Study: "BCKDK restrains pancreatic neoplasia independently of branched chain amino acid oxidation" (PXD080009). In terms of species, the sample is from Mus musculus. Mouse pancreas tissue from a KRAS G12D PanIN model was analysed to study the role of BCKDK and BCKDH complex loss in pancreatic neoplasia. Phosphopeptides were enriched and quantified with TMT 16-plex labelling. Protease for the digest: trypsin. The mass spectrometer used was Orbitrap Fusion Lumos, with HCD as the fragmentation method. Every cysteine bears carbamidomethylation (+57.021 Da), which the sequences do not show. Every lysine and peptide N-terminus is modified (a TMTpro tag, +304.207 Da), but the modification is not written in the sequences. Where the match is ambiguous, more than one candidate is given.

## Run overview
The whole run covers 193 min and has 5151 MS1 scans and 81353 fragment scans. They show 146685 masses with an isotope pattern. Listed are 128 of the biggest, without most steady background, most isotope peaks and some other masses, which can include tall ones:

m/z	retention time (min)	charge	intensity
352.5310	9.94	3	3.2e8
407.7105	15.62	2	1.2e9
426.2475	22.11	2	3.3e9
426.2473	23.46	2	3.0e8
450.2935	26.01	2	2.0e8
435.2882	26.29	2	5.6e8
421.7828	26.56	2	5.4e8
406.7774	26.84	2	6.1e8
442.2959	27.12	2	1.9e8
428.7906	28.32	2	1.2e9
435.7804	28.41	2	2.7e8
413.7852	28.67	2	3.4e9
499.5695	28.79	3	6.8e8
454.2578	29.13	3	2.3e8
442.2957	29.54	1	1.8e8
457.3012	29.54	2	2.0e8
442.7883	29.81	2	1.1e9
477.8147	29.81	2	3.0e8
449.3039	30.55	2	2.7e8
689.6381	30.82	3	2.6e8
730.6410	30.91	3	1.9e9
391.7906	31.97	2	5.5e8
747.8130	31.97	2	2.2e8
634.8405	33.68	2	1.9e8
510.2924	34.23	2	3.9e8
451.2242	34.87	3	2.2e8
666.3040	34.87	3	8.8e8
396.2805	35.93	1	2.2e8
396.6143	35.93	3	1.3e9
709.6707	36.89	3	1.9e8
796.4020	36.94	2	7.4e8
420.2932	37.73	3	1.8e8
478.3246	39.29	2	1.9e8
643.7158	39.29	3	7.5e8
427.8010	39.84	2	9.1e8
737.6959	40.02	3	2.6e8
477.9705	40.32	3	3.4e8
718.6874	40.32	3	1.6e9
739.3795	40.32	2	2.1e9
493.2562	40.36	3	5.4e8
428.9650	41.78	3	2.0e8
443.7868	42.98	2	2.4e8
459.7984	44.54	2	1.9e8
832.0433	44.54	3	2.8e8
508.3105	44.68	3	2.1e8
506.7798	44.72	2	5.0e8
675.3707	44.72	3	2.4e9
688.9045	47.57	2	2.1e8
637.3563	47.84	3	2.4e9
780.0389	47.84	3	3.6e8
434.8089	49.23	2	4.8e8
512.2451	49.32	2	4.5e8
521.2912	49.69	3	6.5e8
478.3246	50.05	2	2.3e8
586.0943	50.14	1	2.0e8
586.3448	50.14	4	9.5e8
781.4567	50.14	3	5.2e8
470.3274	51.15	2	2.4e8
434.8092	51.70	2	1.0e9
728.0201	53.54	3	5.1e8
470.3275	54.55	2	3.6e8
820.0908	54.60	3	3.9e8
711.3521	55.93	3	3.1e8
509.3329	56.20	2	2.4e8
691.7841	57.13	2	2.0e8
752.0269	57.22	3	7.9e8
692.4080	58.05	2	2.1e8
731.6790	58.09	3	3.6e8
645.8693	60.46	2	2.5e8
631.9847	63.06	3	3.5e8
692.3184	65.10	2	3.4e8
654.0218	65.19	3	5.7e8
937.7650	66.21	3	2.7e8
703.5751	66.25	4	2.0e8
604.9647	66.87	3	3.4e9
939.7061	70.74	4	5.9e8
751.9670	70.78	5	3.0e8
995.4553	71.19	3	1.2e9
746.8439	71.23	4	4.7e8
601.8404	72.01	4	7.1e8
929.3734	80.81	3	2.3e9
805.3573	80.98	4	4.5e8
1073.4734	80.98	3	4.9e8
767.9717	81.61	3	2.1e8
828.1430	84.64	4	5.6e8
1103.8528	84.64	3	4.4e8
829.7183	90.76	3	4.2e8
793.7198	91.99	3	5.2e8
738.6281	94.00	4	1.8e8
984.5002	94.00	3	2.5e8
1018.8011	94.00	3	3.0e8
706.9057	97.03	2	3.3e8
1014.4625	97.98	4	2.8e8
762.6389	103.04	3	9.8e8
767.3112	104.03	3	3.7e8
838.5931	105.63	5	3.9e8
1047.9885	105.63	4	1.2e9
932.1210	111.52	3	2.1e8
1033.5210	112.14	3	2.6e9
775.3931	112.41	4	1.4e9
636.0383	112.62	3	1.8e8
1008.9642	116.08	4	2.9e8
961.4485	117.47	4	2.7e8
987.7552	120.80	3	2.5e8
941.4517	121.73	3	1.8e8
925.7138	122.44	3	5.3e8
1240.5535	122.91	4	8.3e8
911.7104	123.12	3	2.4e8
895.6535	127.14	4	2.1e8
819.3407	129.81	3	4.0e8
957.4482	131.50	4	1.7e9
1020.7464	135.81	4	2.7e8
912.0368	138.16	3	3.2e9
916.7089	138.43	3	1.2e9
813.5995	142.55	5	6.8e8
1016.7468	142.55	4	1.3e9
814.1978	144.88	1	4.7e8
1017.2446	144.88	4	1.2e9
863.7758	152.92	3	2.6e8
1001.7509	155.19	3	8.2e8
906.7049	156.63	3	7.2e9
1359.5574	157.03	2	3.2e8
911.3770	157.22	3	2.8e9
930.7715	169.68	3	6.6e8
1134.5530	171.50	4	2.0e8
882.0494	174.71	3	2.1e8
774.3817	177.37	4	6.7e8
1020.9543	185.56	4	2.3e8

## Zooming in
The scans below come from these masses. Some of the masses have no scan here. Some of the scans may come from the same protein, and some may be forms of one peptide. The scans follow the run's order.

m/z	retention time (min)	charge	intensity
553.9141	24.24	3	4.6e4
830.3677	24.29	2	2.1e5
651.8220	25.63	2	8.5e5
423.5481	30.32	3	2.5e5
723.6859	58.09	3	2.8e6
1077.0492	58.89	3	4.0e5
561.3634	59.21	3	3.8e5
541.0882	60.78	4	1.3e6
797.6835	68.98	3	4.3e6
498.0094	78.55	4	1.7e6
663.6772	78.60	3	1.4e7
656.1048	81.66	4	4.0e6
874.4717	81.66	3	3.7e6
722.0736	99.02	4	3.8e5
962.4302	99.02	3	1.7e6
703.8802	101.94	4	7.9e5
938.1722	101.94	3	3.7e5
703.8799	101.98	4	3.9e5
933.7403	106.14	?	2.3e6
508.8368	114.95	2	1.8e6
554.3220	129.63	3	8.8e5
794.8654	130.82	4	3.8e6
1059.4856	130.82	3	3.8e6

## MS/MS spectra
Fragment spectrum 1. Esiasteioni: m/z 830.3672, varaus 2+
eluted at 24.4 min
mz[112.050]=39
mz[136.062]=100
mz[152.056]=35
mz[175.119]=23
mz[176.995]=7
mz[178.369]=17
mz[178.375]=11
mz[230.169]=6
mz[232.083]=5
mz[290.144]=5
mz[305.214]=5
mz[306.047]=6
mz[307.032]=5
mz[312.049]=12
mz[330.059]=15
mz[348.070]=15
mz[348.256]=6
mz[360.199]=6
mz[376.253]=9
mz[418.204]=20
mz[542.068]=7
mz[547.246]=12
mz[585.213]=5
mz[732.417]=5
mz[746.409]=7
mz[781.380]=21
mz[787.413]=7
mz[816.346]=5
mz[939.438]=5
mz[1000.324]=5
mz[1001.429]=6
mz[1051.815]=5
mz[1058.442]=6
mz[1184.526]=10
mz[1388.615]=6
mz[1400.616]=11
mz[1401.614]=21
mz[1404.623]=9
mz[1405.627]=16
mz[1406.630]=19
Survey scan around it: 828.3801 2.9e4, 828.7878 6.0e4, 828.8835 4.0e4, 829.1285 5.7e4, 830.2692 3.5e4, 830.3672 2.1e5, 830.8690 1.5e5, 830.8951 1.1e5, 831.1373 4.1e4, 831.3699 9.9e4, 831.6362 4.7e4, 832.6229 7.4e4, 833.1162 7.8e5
First choice: AQGGQAS[Phospho]EEGADR
Assignment confidence: 99%
Protein: Cell growth-regulating nucleolar protein (Lyar, Q08288)
Annotated peaks: 175.119 is y1; 781.380 is parent-H3PO4++; 418.204 is y4; 547.246 is y5; 376.253 is b1; 746.409 is b5; 1058.442 is y11-H3PO4; 1001.429 is y10-H3PO4; 348.256 is a1; 816.346 is y8-H3PO4; 305.214 is intact tag; 290.144 is y2

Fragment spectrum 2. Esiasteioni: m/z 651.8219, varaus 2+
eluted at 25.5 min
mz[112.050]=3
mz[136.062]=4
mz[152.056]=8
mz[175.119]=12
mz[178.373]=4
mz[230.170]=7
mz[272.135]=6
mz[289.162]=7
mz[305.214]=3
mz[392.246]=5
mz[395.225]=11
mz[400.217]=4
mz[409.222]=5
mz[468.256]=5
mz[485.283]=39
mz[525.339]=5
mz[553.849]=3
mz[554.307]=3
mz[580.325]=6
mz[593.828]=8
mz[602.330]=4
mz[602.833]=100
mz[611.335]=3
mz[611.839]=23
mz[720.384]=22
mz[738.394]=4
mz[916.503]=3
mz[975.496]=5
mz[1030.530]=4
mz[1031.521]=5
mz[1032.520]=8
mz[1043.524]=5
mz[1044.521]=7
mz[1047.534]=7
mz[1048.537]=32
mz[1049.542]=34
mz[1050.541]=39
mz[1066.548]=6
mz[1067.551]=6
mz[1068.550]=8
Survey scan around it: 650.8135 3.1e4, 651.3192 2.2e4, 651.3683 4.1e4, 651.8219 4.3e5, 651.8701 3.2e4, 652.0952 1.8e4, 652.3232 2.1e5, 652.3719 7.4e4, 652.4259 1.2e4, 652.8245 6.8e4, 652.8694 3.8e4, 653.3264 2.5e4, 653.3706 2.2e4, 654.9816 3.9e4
First choice: SSTAS[Phospho]PVNR
Assignment confidence: 98%
Protein: SAFB-like transcription modulator (Sltm, Q8CH25)
Annotated peaks: 602.833 is parent-H3PO4++; 485.283 is y4; 720.384 is b5-H3PO4; 175.119 is y1; 289.162 is y2; 272.135 is y2-NH3; 580.325 is b3; 392.246 is b1; 468.256 is y4-NH3; 305.214 is intact tag; 554.307 is y5-H3PO4; 916.503 is b7-H3PO4

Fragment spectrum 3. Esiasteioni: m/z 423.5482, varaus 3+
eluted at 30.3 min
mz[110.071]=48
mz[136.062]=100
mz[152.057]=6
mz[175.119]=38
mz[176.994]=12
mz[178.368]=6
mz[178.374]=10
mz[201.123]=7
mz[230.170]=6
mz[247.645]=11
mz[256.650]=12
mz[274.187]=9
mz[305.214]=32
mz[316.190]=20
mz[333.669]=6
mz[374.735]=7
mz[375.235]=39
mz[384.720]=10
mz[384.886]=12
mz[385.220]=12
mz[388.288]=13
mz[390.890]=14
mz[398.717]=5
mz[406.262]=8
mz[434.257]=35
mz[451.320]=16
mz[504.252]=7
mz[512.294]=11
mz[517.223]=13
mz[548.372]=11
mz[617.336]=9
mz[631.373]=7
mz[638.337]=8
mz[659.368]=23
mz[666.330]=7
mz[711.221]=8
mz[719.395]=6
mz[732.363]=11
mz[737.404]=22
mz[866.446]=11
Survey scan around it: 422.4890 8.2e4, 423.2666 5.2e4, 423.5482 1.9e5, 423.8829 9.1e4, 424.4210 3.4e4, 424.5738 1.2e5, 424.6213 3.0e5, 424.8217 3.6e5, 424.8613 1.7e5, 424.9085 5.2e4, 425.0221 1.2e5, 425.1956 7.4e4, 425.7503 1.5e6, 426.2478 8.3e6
First choice: EVS[Phospho]GHTVR
Assignment confidence: 99%
Protein: SAFB-like transcription modulator (Sltm, Q8CH25)
Annotated peaks: 110.071 is imm. H; 375.235 is y3; 175.119 is y1; 434.257 is b1; 305.214 is intact tag; 659.368 is b4-H3PO4; 737.404 is y7-H3PO4; 390.890 is parent-H3PO4+++; 256.650 is y4++; 512.294 is y4; 247.645 is y4-H2O++; 274.187 is y2; 638.337 is y6-H3PO4; 406.262 is a1; 201.123 is int TV; 398.717 is b5-H3PO4++

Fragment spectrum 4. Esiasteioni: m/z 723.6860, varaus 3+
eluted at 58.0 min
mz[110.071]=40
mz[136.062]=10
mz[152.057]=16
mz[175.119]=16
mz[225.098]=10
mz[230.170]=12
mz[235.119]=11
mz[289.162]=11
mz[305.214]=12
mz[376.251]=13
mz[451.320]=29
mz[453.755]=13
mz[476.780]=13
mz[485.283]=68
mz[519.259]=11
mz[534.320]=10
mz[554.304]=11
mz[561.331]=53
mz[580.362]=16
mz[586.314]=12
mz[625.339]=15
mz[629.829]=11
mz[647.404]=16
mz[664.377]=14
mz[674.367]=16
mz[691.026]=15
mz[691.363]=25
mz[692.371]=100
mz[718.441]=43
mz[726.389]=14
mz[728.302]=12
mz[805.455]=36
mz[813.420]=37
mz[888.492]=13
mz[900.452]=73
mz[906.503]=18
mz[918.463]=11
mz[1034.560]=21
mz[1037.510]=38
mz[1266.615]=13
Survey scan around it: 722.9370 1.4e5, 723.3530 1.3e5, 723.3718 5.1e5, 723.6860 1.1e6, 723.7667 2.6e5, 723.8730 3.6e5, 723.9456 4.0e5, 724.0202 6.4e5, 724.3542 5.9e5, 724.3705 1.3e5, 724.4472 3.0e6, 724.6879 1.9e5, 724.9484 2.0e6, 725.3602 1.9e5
Against scan 2, this peptide measures about 866.41 Da heavier. The peaks in common include scan 2's y1, y2 and y4.
First choice: AGAGMITQHSSTAS[Phospho]PVNR
Assignment confidence: 99%
Protein: SAFB-like transcription modulator (Sltm, Q8CH25)
Annotated peaks: 692.371 is b5; 900.452 is y9-H3PO4; 485.283 is y4; 561.331 is b4; 110.071 is imm. H; 1037.510 is y10-H3PO4; 813.420 is y8-H3PO4; 805.455 is b6; 691.363 is parent-H3PO4+++ iso1; 1034.560 is b8; 906.503 is b7; 674.367 is b5-H2O; 175.119 is y1; 691.026 is parent-H3PO4+++; 625.339 is y6-H3PO4; 664.377 is a5; 726.389 is y7-H3PO4; 888.492 is b7-H2O; 376.251 is b1; 1266.615 is y12-H3PO4; 305.214 is intact tag; 586.314 is b9++; 629.829 is b10++; 289.162 is y2; 554.304 is y5-H3PO4; 519.259 is y10-H3PO4++; 225.098 is int HS

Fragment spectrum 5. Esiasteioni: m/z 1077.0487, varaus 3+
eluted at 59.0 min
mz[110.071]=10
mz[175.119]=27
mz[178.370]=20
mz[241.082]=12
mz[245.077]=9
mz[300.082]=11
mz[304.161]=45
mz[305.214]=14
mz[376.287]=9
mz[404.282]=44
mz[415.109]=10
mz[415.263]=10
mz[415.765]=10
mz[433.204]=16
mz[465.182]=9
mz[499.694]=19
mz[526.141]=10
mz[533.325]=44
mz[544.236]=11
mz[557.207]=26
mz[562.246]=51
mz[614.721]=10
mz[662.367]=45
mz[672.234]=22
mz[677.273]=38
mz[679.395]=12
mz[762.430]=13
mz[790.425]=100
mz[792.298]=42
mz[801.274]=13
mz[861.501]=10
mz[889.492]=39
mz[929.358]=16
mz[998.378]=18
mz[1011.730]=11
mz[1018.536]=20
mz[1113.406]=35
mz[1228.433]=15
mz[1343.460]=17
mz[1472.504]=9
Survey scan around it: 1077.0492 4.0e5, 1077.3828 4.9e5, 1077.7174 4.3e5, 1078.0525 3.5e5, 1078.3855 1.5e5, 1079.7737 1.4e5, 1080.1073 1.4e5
First choice: VEEQVEDS[Phospho]DDEEDDDS[Phospho]HDDEEER
Assignment confidence: 99%
Protein: RNA-binding protein 28 (Rbm28, Q8CGC6)
Annotated peaks: 790.425 is b4; 562.246 is y4; 304.161 is y2; 662.367 is b3; 533.325 is b2; 404.282 is b1; 792.298 is y6; 889.492 is b5; 677.273 is y5; 1113.406 is y9-H3PO4; 175.119 is y1; 557.207 is y9-H3PO4++; 672.234 is y11-H3PO4++; 1018.536 is b6; 499.694 is y8-H3PO4++; 998.378 is y8-H3PO4; 1343.460 is y11-H3PO4; 929.358 is y7; 433.204 is y3; 1228.433 is y10-H3PO4; 305.214 is intact tag; 762.430 is a4; 801.274 is y13-H3PO4++; 544.236 is y4-H2O; 110.071 is imm. H; 614.721 is y10-H3PO4++; 861.501 is a5; 376.287 is a1; 1472.504 is y12-H3PO4; 245.077 is int ED; 465.182 is y7++

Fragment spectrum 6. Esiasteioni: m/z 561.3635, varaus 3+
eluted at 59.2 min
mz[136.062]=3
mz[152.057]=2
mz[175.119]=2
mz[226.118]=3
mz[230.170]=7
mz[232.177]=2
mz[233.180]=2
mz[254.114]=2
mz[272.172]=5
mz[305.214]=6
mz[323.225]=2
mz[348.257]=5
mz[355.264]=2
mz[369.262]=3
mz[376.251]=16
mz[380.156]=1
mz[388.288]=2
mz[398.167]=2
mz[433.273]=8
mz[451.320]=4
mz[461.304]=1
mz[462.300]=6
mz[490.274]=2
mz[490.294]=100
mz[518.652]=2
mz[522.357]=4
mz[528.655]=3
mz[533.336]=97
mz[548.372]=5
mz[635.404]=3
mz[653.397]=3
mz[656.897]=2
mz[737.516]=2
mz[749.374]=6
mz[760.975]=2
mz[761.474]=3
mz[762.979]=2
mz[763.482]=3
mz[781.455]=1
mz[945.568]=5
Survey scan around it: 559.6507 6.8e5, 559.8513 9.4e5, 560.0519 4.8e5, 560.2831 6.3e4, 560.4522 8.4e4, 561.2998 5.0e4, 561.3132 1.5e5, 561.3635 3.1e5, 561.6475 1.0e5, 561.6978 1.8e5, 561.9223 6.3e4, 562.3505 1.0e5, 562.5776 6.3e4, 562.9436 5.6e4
First choice: KPNVSPK
Assignment confidence: 70%
Could also be: KPAGATPK, 15%
The fragments do not clearly separate these candidates.
Protein: Cell growth-regulating nucleolar protein (Lyar, Q08288), if the peptide is right
Annotated peaks, assuming the first: 305.214 is intact tag; 548.372 is y2; 945.568 is y6; 451.320 is y1; 369.262 is b1++; 635.404 is y3; 737.516 is b1

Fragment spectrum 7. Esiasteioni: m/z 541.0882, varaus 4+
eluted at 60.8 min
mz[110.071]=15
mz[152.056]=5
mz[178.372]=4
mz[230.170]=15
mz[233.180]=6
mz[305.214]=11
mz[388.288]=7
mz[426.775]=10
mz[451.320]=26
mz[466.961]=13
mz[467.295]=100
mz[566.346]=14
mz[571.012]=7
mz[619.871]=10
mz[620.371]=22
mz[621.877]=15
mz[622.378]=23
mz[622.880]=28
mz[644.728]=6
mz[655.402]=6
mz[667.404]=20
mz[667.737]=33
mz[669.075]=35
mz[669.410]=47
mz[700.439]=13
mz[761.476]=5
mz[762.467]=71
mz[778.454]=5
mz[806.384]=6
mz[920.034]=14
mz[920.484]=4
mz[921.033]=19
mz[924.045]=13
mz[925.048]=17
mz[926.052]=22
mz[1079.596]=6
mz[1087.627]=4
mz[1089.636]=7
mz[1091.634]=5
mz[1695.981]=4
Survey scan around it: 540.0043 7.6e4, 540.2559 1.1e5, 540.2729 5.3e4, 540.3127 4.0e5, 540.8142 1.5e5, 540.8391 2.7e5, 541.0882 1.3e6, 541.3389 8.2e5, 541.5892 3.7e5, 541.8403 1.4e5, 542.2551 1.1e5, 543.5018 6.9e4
First choice: KDKDPVN[Deamidated]K
Assignment confidence: 95%
Protein: Small ribosomal subunit protein eS25 (Rps25, P62852)
Annotated peaks: 467.295 is b4+++; 762.467 is y4; 451.320 is y1; 566.346 is y2; 700.439 is b4++; 305.214 is intact tag; 426.775 is b2++; 571.012 is b7+++; 655.402 is y6++

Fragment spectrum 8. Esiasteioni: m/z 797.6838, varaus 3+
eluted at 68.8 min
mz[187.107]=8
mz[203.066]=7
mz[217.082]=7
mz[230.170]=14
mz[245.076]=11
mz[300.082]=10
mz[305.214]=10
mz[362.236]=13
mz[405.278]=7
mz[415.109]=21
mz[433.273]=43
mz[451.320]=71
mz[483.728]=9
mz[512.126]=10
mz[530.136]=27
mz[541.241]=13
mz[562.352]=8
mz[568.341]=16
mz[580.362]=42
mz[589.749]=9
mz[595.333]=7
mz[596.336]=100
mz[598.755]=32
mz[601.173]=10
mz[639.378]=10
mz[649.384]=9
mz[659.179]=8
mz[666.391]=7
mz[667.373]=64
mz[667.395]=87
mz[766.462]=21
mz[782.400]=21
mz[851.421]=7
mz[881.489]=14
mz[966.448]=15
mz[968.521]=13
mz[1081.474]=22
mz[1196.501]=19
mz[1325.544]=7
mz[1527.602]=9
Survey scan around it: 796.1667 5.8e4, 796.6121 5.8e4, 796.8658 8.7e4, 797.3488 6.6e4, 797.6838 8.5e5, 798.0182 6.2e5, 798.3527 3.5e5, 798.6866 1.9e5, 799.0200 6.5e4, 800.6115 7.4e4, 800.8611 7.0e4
First choice: GAYADS[Phospho]DDDESDVSEK
Assignment confidence: 99%
Protein: Formin-binding protein 4 (Fnbp4, Q6ZQ03)
Annotated peaks: 596.336 is b3; 667.395 is y3; 451.320 is y1; 667.373 is b4; 433.273 is b2; 580.362 is y2; 1081.474 is b8-H3PO4; 782.400 is b5; 766.462 is y4; 1196.501 is b9-H3PO4; 568.341 is a3; 966.448 is b7-H3PO4; 881.489 is y5; 968.521 is y6; 362.236 is b1; 245.076 is int DE; 305.214 is intact tag; 639.378 is a4; 649.384 is y3-H2O; 1527.602 is b12-H3PO4; 187.107 is int VS; 562.352 is y2-H2O; 405.278 is a2; 851.421 is b6-H3PO4; 203.066 is int SD; 217.082 is int ES; 1325.544 is b10-H3PO4

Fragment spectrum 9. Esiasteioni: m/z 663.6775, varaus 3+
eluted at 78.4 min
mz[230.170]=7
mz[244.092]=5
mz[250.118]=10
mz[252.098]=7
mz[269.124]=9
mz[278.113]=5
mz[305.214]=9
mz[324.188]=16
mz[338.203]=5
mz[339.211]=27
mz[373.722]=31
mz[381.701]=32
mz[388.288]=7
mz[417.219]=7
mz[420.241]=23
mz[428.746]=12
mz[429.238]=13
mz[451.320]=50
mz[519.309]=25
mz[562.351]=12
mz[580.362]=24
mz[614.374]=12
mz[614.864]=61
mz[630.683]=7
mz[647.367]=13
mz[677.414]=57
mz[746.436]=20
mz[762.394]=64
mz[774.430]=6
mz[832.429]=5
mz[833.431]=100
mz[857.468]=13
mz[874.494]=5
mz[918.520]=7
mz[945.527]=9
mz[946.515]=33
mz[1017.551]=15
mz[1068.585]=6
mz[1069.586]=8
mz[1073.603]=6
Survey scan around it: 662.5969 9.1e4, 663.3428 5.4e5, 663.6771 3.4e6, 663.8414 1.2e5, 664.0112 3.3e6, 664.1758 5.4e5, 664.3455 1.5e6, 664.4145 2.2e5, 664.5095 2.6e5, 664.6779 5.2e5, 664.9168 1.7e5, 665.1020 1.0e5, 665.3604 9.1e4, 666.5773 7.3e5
First choice: DVQDAIAQS[Phospho]PEK
Assignment confidence: 99%
Protein: SAFB-like transcription modulator (Sltm, Q8CH25)
Annotated peaks: 833.431 is b5; 762.394 is b4; 677.414 is y3; 451.320 is y1; 946.515 is b6; 373.722 is y4-H3PO4++; 339.211 is y3++; 519.309 is b2; 580.362 is y2; 420.241 is b1; 746.436 is y4-H3PO4; 1017.551 is b7; 647.367 is b3; 562.351 is y2-H2O; 945.527 is y6-H3PO4; 305.214 is intact tag; 918.520 is a6; 244.092 is int QD; 874.494 is y5-H3PO4

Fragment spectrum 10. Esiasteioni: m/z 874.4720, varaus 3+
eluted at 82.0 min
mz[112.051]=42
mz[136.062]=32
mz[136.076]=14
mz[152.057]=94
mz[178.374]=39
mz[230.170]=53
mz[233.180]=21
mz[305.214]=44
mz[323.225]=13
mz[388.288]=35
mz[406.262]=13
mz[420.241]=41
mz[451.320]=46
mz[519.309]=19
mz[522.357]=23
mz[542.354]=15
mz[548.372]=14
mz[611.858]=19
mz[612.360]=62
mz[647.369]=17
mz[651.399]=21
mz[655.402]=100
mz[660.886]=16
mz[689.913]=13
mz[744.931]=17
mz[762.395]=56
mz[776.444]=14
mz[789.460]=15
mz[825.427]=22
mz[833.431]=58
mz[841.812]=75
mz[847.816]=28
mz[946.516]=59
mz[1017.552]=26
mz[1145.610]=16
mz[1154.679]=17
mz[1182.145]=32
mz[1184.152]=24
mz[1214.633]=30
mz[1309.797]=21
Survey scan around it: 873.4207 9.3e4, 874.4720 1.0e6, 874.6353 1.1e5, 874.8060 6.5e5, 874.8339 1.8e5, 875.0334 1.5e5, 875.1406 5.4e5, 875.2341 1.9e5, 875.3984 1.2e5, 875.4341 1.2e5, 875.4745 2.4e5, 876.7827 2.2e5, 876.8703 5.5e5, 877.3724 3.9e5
Against scan 9, the neutral mass is about 632.38 Da heavier. Shared peaks include that scan's b1, b2, b3, b4, b5, b6, b7 and y1. Moved by the same mass, divided by the ion's charge: that scan's y3 to 1309.797 (y6 here), y3++ to 655.402 (y6++ here).
First choice: DVQDAIAQS[Phospho]PEKEAK
Assignment confidence: 99%
Protein: SAFB-like transcription modulator (Sltm, Q8CH25)
Annotated peaks: 655.402 is y6++; 841.812 is parent-H3PO4+++; 946.516 is b6; 833.431 is b5; 762.395 is b4; 451.320 is y1; 305.214 is intact tag; 420.241 is b1; 1214.633 is b9-H3PO4; 1017.552 is b7; 522.357 is y2; 651.399 is y3; 1309.797 is y6; 519.309 is b2; 647.369 is b3; 1145.610 is b8; 789.460 is y9-H3PO4++; 542.354 is y4++; 689.913 is y7-H3PO4++

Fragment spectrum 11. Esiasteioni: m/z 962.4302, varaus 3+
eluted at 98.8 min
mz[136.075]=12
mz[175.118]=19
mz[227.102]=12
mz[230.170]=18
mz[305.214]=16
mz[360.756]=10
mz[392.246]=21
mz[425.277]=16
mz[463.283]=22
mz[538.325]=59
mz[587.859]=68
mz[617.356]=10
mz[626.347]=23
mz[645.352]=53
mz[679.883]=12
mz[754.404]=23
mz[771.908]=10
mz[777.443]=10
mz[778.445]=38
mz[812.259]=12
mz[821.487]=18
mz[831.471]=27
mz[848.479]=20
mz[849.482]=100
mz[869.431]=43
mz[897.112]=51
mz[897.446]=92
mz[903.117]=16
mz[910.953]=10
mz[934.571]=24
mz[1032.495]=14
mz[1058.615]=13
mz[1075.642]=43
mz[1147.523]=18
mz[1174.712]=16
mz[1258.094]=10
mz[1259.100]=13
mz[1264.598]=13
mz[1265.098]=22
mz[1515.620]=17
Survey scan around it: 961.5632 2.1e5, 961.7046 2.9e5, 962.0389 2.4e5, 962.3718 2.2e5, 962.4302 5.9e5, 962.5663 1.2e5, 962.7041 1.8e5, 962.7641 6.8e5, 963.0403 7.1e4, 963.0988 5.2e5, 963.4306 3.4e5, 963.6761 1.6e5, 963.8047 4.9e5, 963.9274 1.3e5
First choice: SAYQDYDS[Phospho]DS[Phospho]DVPEELKR
Assignment confidence: 99%
Protein: Syndetin (Vps50, Q8CI71)
Annotated peaks: 587.859 is y7++; 538.325 is y6++; 1075.642 is y6; 869.431 is b5; 754.404 is b4; 626.347 is b3; 463.283 is b2; 392.246 is b1; 175.118 is y1; 1147.523 is b7; 305.214 is intact tag; 425.277 is y4++; 1174.712 is y7; 1032.495 is b6; 1058.615 is y6-NH3; 679.883 is y9-H3PO4++; 136.075 is imm. Y; 227.102 is int PE; 360.756 is y3++

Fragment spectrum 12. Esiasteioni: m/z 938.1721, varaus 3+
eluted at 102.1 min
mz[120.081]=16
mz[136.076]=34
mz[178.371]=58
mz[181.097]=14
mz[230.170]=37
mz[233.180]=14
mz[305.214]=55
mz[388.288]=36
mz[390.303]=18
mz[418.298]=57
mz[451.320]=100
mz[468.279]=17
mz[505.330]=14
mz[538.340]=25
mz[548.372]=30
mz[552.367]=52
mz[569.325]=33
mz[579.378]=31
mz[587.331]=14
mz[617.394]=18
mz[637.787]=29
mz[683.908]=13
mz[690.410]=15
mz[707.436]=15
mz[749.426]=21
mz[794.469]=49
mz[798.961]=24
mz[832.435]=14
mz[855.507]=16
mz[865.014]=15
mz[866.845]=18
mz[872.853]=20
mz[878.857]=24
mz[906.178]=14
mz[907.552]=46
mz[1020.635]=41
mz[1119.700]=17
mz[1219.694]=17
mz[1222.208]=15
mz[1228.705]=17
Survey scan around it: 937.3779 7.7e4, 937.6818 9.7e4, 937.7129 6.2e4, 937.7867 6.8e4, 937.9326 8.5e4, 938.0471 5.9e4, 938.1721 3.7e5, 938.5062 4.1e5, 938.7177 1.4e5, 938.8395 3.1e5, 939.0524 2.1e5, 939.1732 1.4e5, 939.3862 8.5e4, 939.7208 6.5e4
First choice: ISS[Phospho]KS[Phospho]PGHMVILNQTK
Assignment confidence: 90%
Protein: SAFB-like transcription modulator (Sltm, Q8CH25)
Annotated peaks: 451.320 is y1; 418.298 is b1; 305.214 is intact tag; 552.367 is y2; 794.469 is y4; 907.552 is y5; 1020.635 is y6; 390.303 is a1; 1119.700 is y7; 587.331 is b5-H3PO4++; 505.330 is b2

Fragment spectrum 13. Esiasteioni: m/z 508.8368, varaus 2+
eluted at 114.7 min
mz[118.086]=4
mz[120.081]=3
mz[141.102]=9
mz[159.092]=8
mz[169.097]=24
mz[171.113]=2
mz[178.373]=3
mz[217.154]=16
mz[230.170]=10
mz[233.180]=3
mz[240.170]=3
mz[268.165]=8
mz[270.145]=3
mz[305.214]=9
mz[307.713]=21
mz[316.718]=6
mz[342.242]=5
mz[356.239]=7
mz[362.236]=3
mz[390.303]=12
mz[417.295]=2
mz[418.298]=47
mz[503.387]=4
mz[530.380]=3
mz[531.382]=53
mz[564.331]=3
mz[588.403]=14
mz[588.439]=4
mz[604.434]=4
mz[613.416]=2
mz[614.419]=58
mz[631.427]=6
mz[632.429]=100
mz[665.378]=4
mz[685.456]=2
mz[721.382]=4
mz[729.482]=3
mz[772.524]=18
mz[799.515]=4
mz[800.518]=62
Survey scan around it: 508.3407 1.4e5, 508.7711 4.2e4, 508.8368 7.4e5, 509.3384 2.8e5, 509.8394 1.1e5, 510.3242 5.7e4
First choice: LITPAVV
Assignment confidence: 99%
Protein: Small ribosomal subunit protein eS25 (Rps25, P62852)
Annotated peaks: 632.429 is b3; 800.518 is b5; 614.419 is b3-H2O; 531.382 is b2; 418.298 is b1; 169.097 is int PA; 772.524 is a5; 217.154 is y2; 390.303 is a1; 141.102 is int PA-CO; 305.214 is intact tag; 268.165 is int PAV; 118.086 is y1; 503.387 is a2; 604.434 is a3; 729.482 is b4; 270.145 is int TPA; 171.113 is int AV

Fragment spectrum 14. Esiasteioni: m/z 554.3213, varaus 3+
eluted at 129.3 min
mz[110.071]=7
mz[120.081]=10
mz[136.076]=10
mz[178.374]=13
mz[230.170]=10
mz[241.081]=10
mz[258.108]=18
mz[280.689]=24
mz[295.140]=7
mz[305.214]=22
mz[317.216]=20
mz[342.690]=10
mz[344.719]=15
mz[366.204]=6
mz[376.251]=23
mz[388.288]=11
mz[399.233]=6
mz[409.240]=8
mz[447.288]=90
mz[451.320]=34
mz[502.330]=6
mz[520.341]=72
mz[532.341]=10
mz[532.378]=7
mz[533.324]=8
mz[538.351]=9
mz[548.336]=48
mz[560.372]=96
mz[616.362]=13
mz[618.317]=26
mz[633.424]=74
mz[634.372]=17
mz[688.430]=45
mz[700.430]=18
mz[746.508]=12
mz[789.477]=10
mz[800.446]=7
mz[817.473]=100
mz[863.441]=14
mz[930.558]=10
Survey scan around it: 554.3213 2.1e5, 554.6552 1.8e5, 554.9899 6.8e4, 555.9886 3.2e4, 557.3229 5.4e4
First choice: AALQELLS[Phospho]K
Assignment confidence: 99%
Protein: Small ribosomal subunit protein eS25 (Rps25, P62852)
Annotated peaks: 817.473 is b5; 560.372 is b3; 447.288 is b2; 633.424 is y3-H3PO4; 520.341 is y2-H3PO4; 688.430 is b4; 451.320 is y1; 618.317 is y2; 376.251 is b1; 305.214 is intact tag; 317.216 is y3-H3PO4++; 258.108 is int QE; 746.508 is y4-H3PO4; 930.558 is b6; 789.477 is a5; 532.378 is a3; 800.446 is b5-NH3; 366.204 is y3++

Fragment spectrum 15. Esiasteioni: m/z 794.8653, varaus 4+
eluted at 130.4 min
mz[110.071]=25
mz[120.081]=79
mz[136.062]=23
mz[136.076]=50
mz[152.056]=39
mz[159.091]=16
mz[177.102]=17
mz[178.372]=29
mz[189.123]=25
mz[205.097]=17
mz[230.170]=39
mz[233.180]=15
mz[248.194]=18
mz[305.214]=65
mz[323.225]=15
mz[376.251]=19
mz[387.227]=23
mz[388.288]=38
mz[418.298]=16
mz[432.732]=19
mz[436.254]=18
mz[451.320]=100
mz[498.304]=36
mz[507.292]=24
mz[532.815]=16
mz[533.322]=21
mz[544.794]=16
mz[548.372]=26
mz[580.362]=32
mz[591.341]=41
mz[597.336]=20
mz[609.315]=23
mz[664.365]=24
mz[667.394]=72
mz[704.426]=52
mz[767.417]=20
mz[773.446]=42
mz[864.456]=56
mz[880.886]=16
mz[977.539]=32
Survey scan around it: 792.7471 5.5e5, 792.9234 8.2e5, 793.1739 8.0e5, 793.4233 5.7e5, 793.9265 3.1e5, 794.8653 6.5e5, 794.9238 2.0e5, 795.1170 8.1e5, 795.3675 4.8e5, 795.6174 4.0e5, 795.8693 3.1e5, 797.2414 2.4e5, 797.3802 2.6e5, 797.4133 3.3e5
First choice: ATGGLCLLGAY[Phospho]ADSDDDESDVSEK
Assignment confidence: 40%
Could also be: ATGGLCLLGAYADSDDDES[Phospho]DVSEK, 25%; ATGGLCLLGAYADS[Phospho]DDDESDVSEK, 20%
Too few site-determining ions to place the modification firmly.
Protein: Formin-binding protein 4 (Fnbp4, Q6ZQ03)
Annotated peaks, assuming the first: 451.320 is y1; 667.394 is y3; 305.214 is intact tag; 864.456 is b6; 704.426 is b5; 136.076 is imm. Y; 591.341 is b4; 977.539 is b7; 580.362 is y2; 432.732 is y5-NH3++; 376.251 is b1

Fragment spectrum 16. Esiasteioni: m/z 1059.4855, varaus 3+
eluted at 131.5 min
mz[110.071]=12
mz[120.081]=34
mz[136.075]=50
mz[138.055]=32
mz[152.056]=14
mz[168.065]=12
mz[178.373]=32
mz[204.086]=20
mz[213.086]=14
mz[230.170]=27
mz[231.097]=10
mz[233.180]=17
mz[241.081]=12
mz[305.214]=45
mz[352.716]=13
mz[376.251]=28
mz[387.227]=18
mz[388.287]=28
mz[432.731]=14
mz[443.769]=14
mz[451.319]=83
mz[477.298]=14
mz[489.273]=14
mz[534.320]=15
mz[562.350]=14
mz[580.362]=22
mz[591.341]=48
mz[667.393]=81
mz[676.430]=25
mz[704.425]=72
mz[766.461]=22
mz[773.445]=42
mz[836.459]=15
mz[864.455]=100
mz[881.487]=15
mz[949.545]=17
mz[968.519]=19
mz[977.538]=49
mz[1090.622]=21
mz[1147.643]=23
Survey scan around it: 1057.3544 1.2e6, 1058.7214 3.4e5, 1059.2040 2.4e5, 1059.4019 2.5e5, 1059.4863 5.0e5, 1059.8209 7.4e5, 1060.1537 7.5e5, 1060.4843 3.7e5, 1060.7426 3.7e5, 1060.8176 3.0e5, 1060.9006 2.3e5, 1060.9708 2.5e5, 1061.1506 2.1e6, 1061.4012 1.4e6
Compared with scan 8, this peptide measures about 785.41 Da heavier. Shared peaks include that scan's y1, y2, y3, y4, y5 and y6. Moved by the same mass: that scan's b1 to 1147.643 (b9 here).
First choice: ATGGLCLLGAYADS[Phospho]DDDESDVSEK
Assignment confidence: 75%
Could also be: ATGGLCLLGAY[Phospho]ADSDDDESDVSEK, 20%
Too few site-determining ions to place the modification firmly.
Protein: Formin-binding protein 4 (Fnbp4, Q6ZQ03)
Annotated peaks, assuming the first: 864.455 is b6; 451.319 is y1; 667.393 is y3; 704.425 is b5; 136.075 is imm. Y; 977.538 is b7; 591.341 is b4; 305.214 is intact tag; 376.251 is b1; 676.430 is a5; 1147.643 is b9; 766.461 is y4; 580.362 is y2; 1090.622 is b8; 968.519 is y6; 949.545 is a7; 881.487 is y5; 836.459 is a6; 534.320 is b3; 432.731 is y5-NH3++; 477.298 is b2; 562.350 is y2-H2O

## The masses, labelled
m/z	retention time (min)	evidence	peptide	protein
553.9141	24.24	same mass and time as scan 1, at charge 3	AQGGQAS[Phospho]EEGADR	Lyar
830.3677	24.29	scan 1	AQGGQAS[Phospho]EEGADR	Lyar
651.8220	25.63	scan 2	SSTAS[Phospho]PVNR	Sltm
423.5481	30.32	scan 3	EVS[Phospho]GHTVR	Sltm
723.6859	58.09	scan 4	AGAGMITQHSSTAS[Phospho]PVNR	Sltm
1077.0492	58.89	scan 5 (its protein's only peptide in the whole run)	VEEQVEDS[Phospho]DDEEDDDS[Phospho]HDDEEER	Rbm28 (rests on one peptide)
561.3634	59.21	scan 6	KPNVSPK (uncertain)	Lyar, if the peptide is right
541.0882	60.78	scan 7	KDKDPVN[Deamidated]K	Rps25
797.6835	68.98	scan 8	GAYADS[Phospho]DDDESDVSEK	Fnbp4
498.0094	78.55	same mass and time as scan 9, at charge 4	DVQDAIAQS[Phospho]PEK	Sltm
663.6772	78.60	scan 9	DVQDAIAQS[Phospho]PEK	Sltm
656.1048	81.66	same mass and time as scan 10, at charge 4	DVQDAIAQS[Phospho]PEKEAK	Sltm
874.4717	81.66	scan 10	DVQDAIAQS[Phospho]PEKEAK	Sltm
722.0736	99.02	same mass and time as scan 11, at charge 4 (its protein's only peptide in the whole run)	SAYQDYDS[Phospho]DS[Phospho]DVPEELKR	Vps50 (rests on one peptide)
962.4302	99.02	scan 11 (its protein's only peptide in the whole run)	SAYQDYDS[Phospho]DS[Phospho]DVPEELKR	Vps50 (rests on one peptide)
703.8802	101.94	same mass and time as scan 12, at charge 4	ISS[Phospho]KS[Phospho]PGHMVILNQTK	Sltm
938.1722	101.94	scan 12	ISS[Phospho]KS[Phospho]PGHMVILNQTK	Sltm
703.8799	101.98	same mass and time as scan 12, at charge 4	ISS[Phospho]KS[Phospho]PGHMVILNQTK	Sltm
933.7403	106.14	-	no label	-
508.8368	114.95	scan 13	LITPAVV	Rps25
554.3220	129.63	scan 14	AALQELLS[Phospho]K	Rps25
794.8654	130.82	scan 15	ATGGLCLLGAY[Phospho]ADSDDDESDVSEK (site uncertain)	Fnbp4
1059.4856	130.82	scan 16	ATGGLCLLGAYADS[Phospho]DDDESDVSEK (site uncertain)	Fnbp4

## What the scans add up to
- Scans 2, 3, 4, 9, 10 and 12: 6 peptides of SAFB-like transcription modulator (Sltm, Q8CH25). These scans cover residues 281-295, 548-563, 904-911 and 986-1003 of its 1031 residues.
- Scans 7, 13 and 14: 3 peptides of Small ribosomal subunit protein eS25 (Rps25, P62852). These scans cover residues 18-25, 67-73 and 86-94 of its 125 residues.
- Scans 8, 15 and 16: 2 peptides of Formin-binding protein 4 (Fnbp4, Q6ZQ03). These scans cover residues 107-130 of its 1031 residues.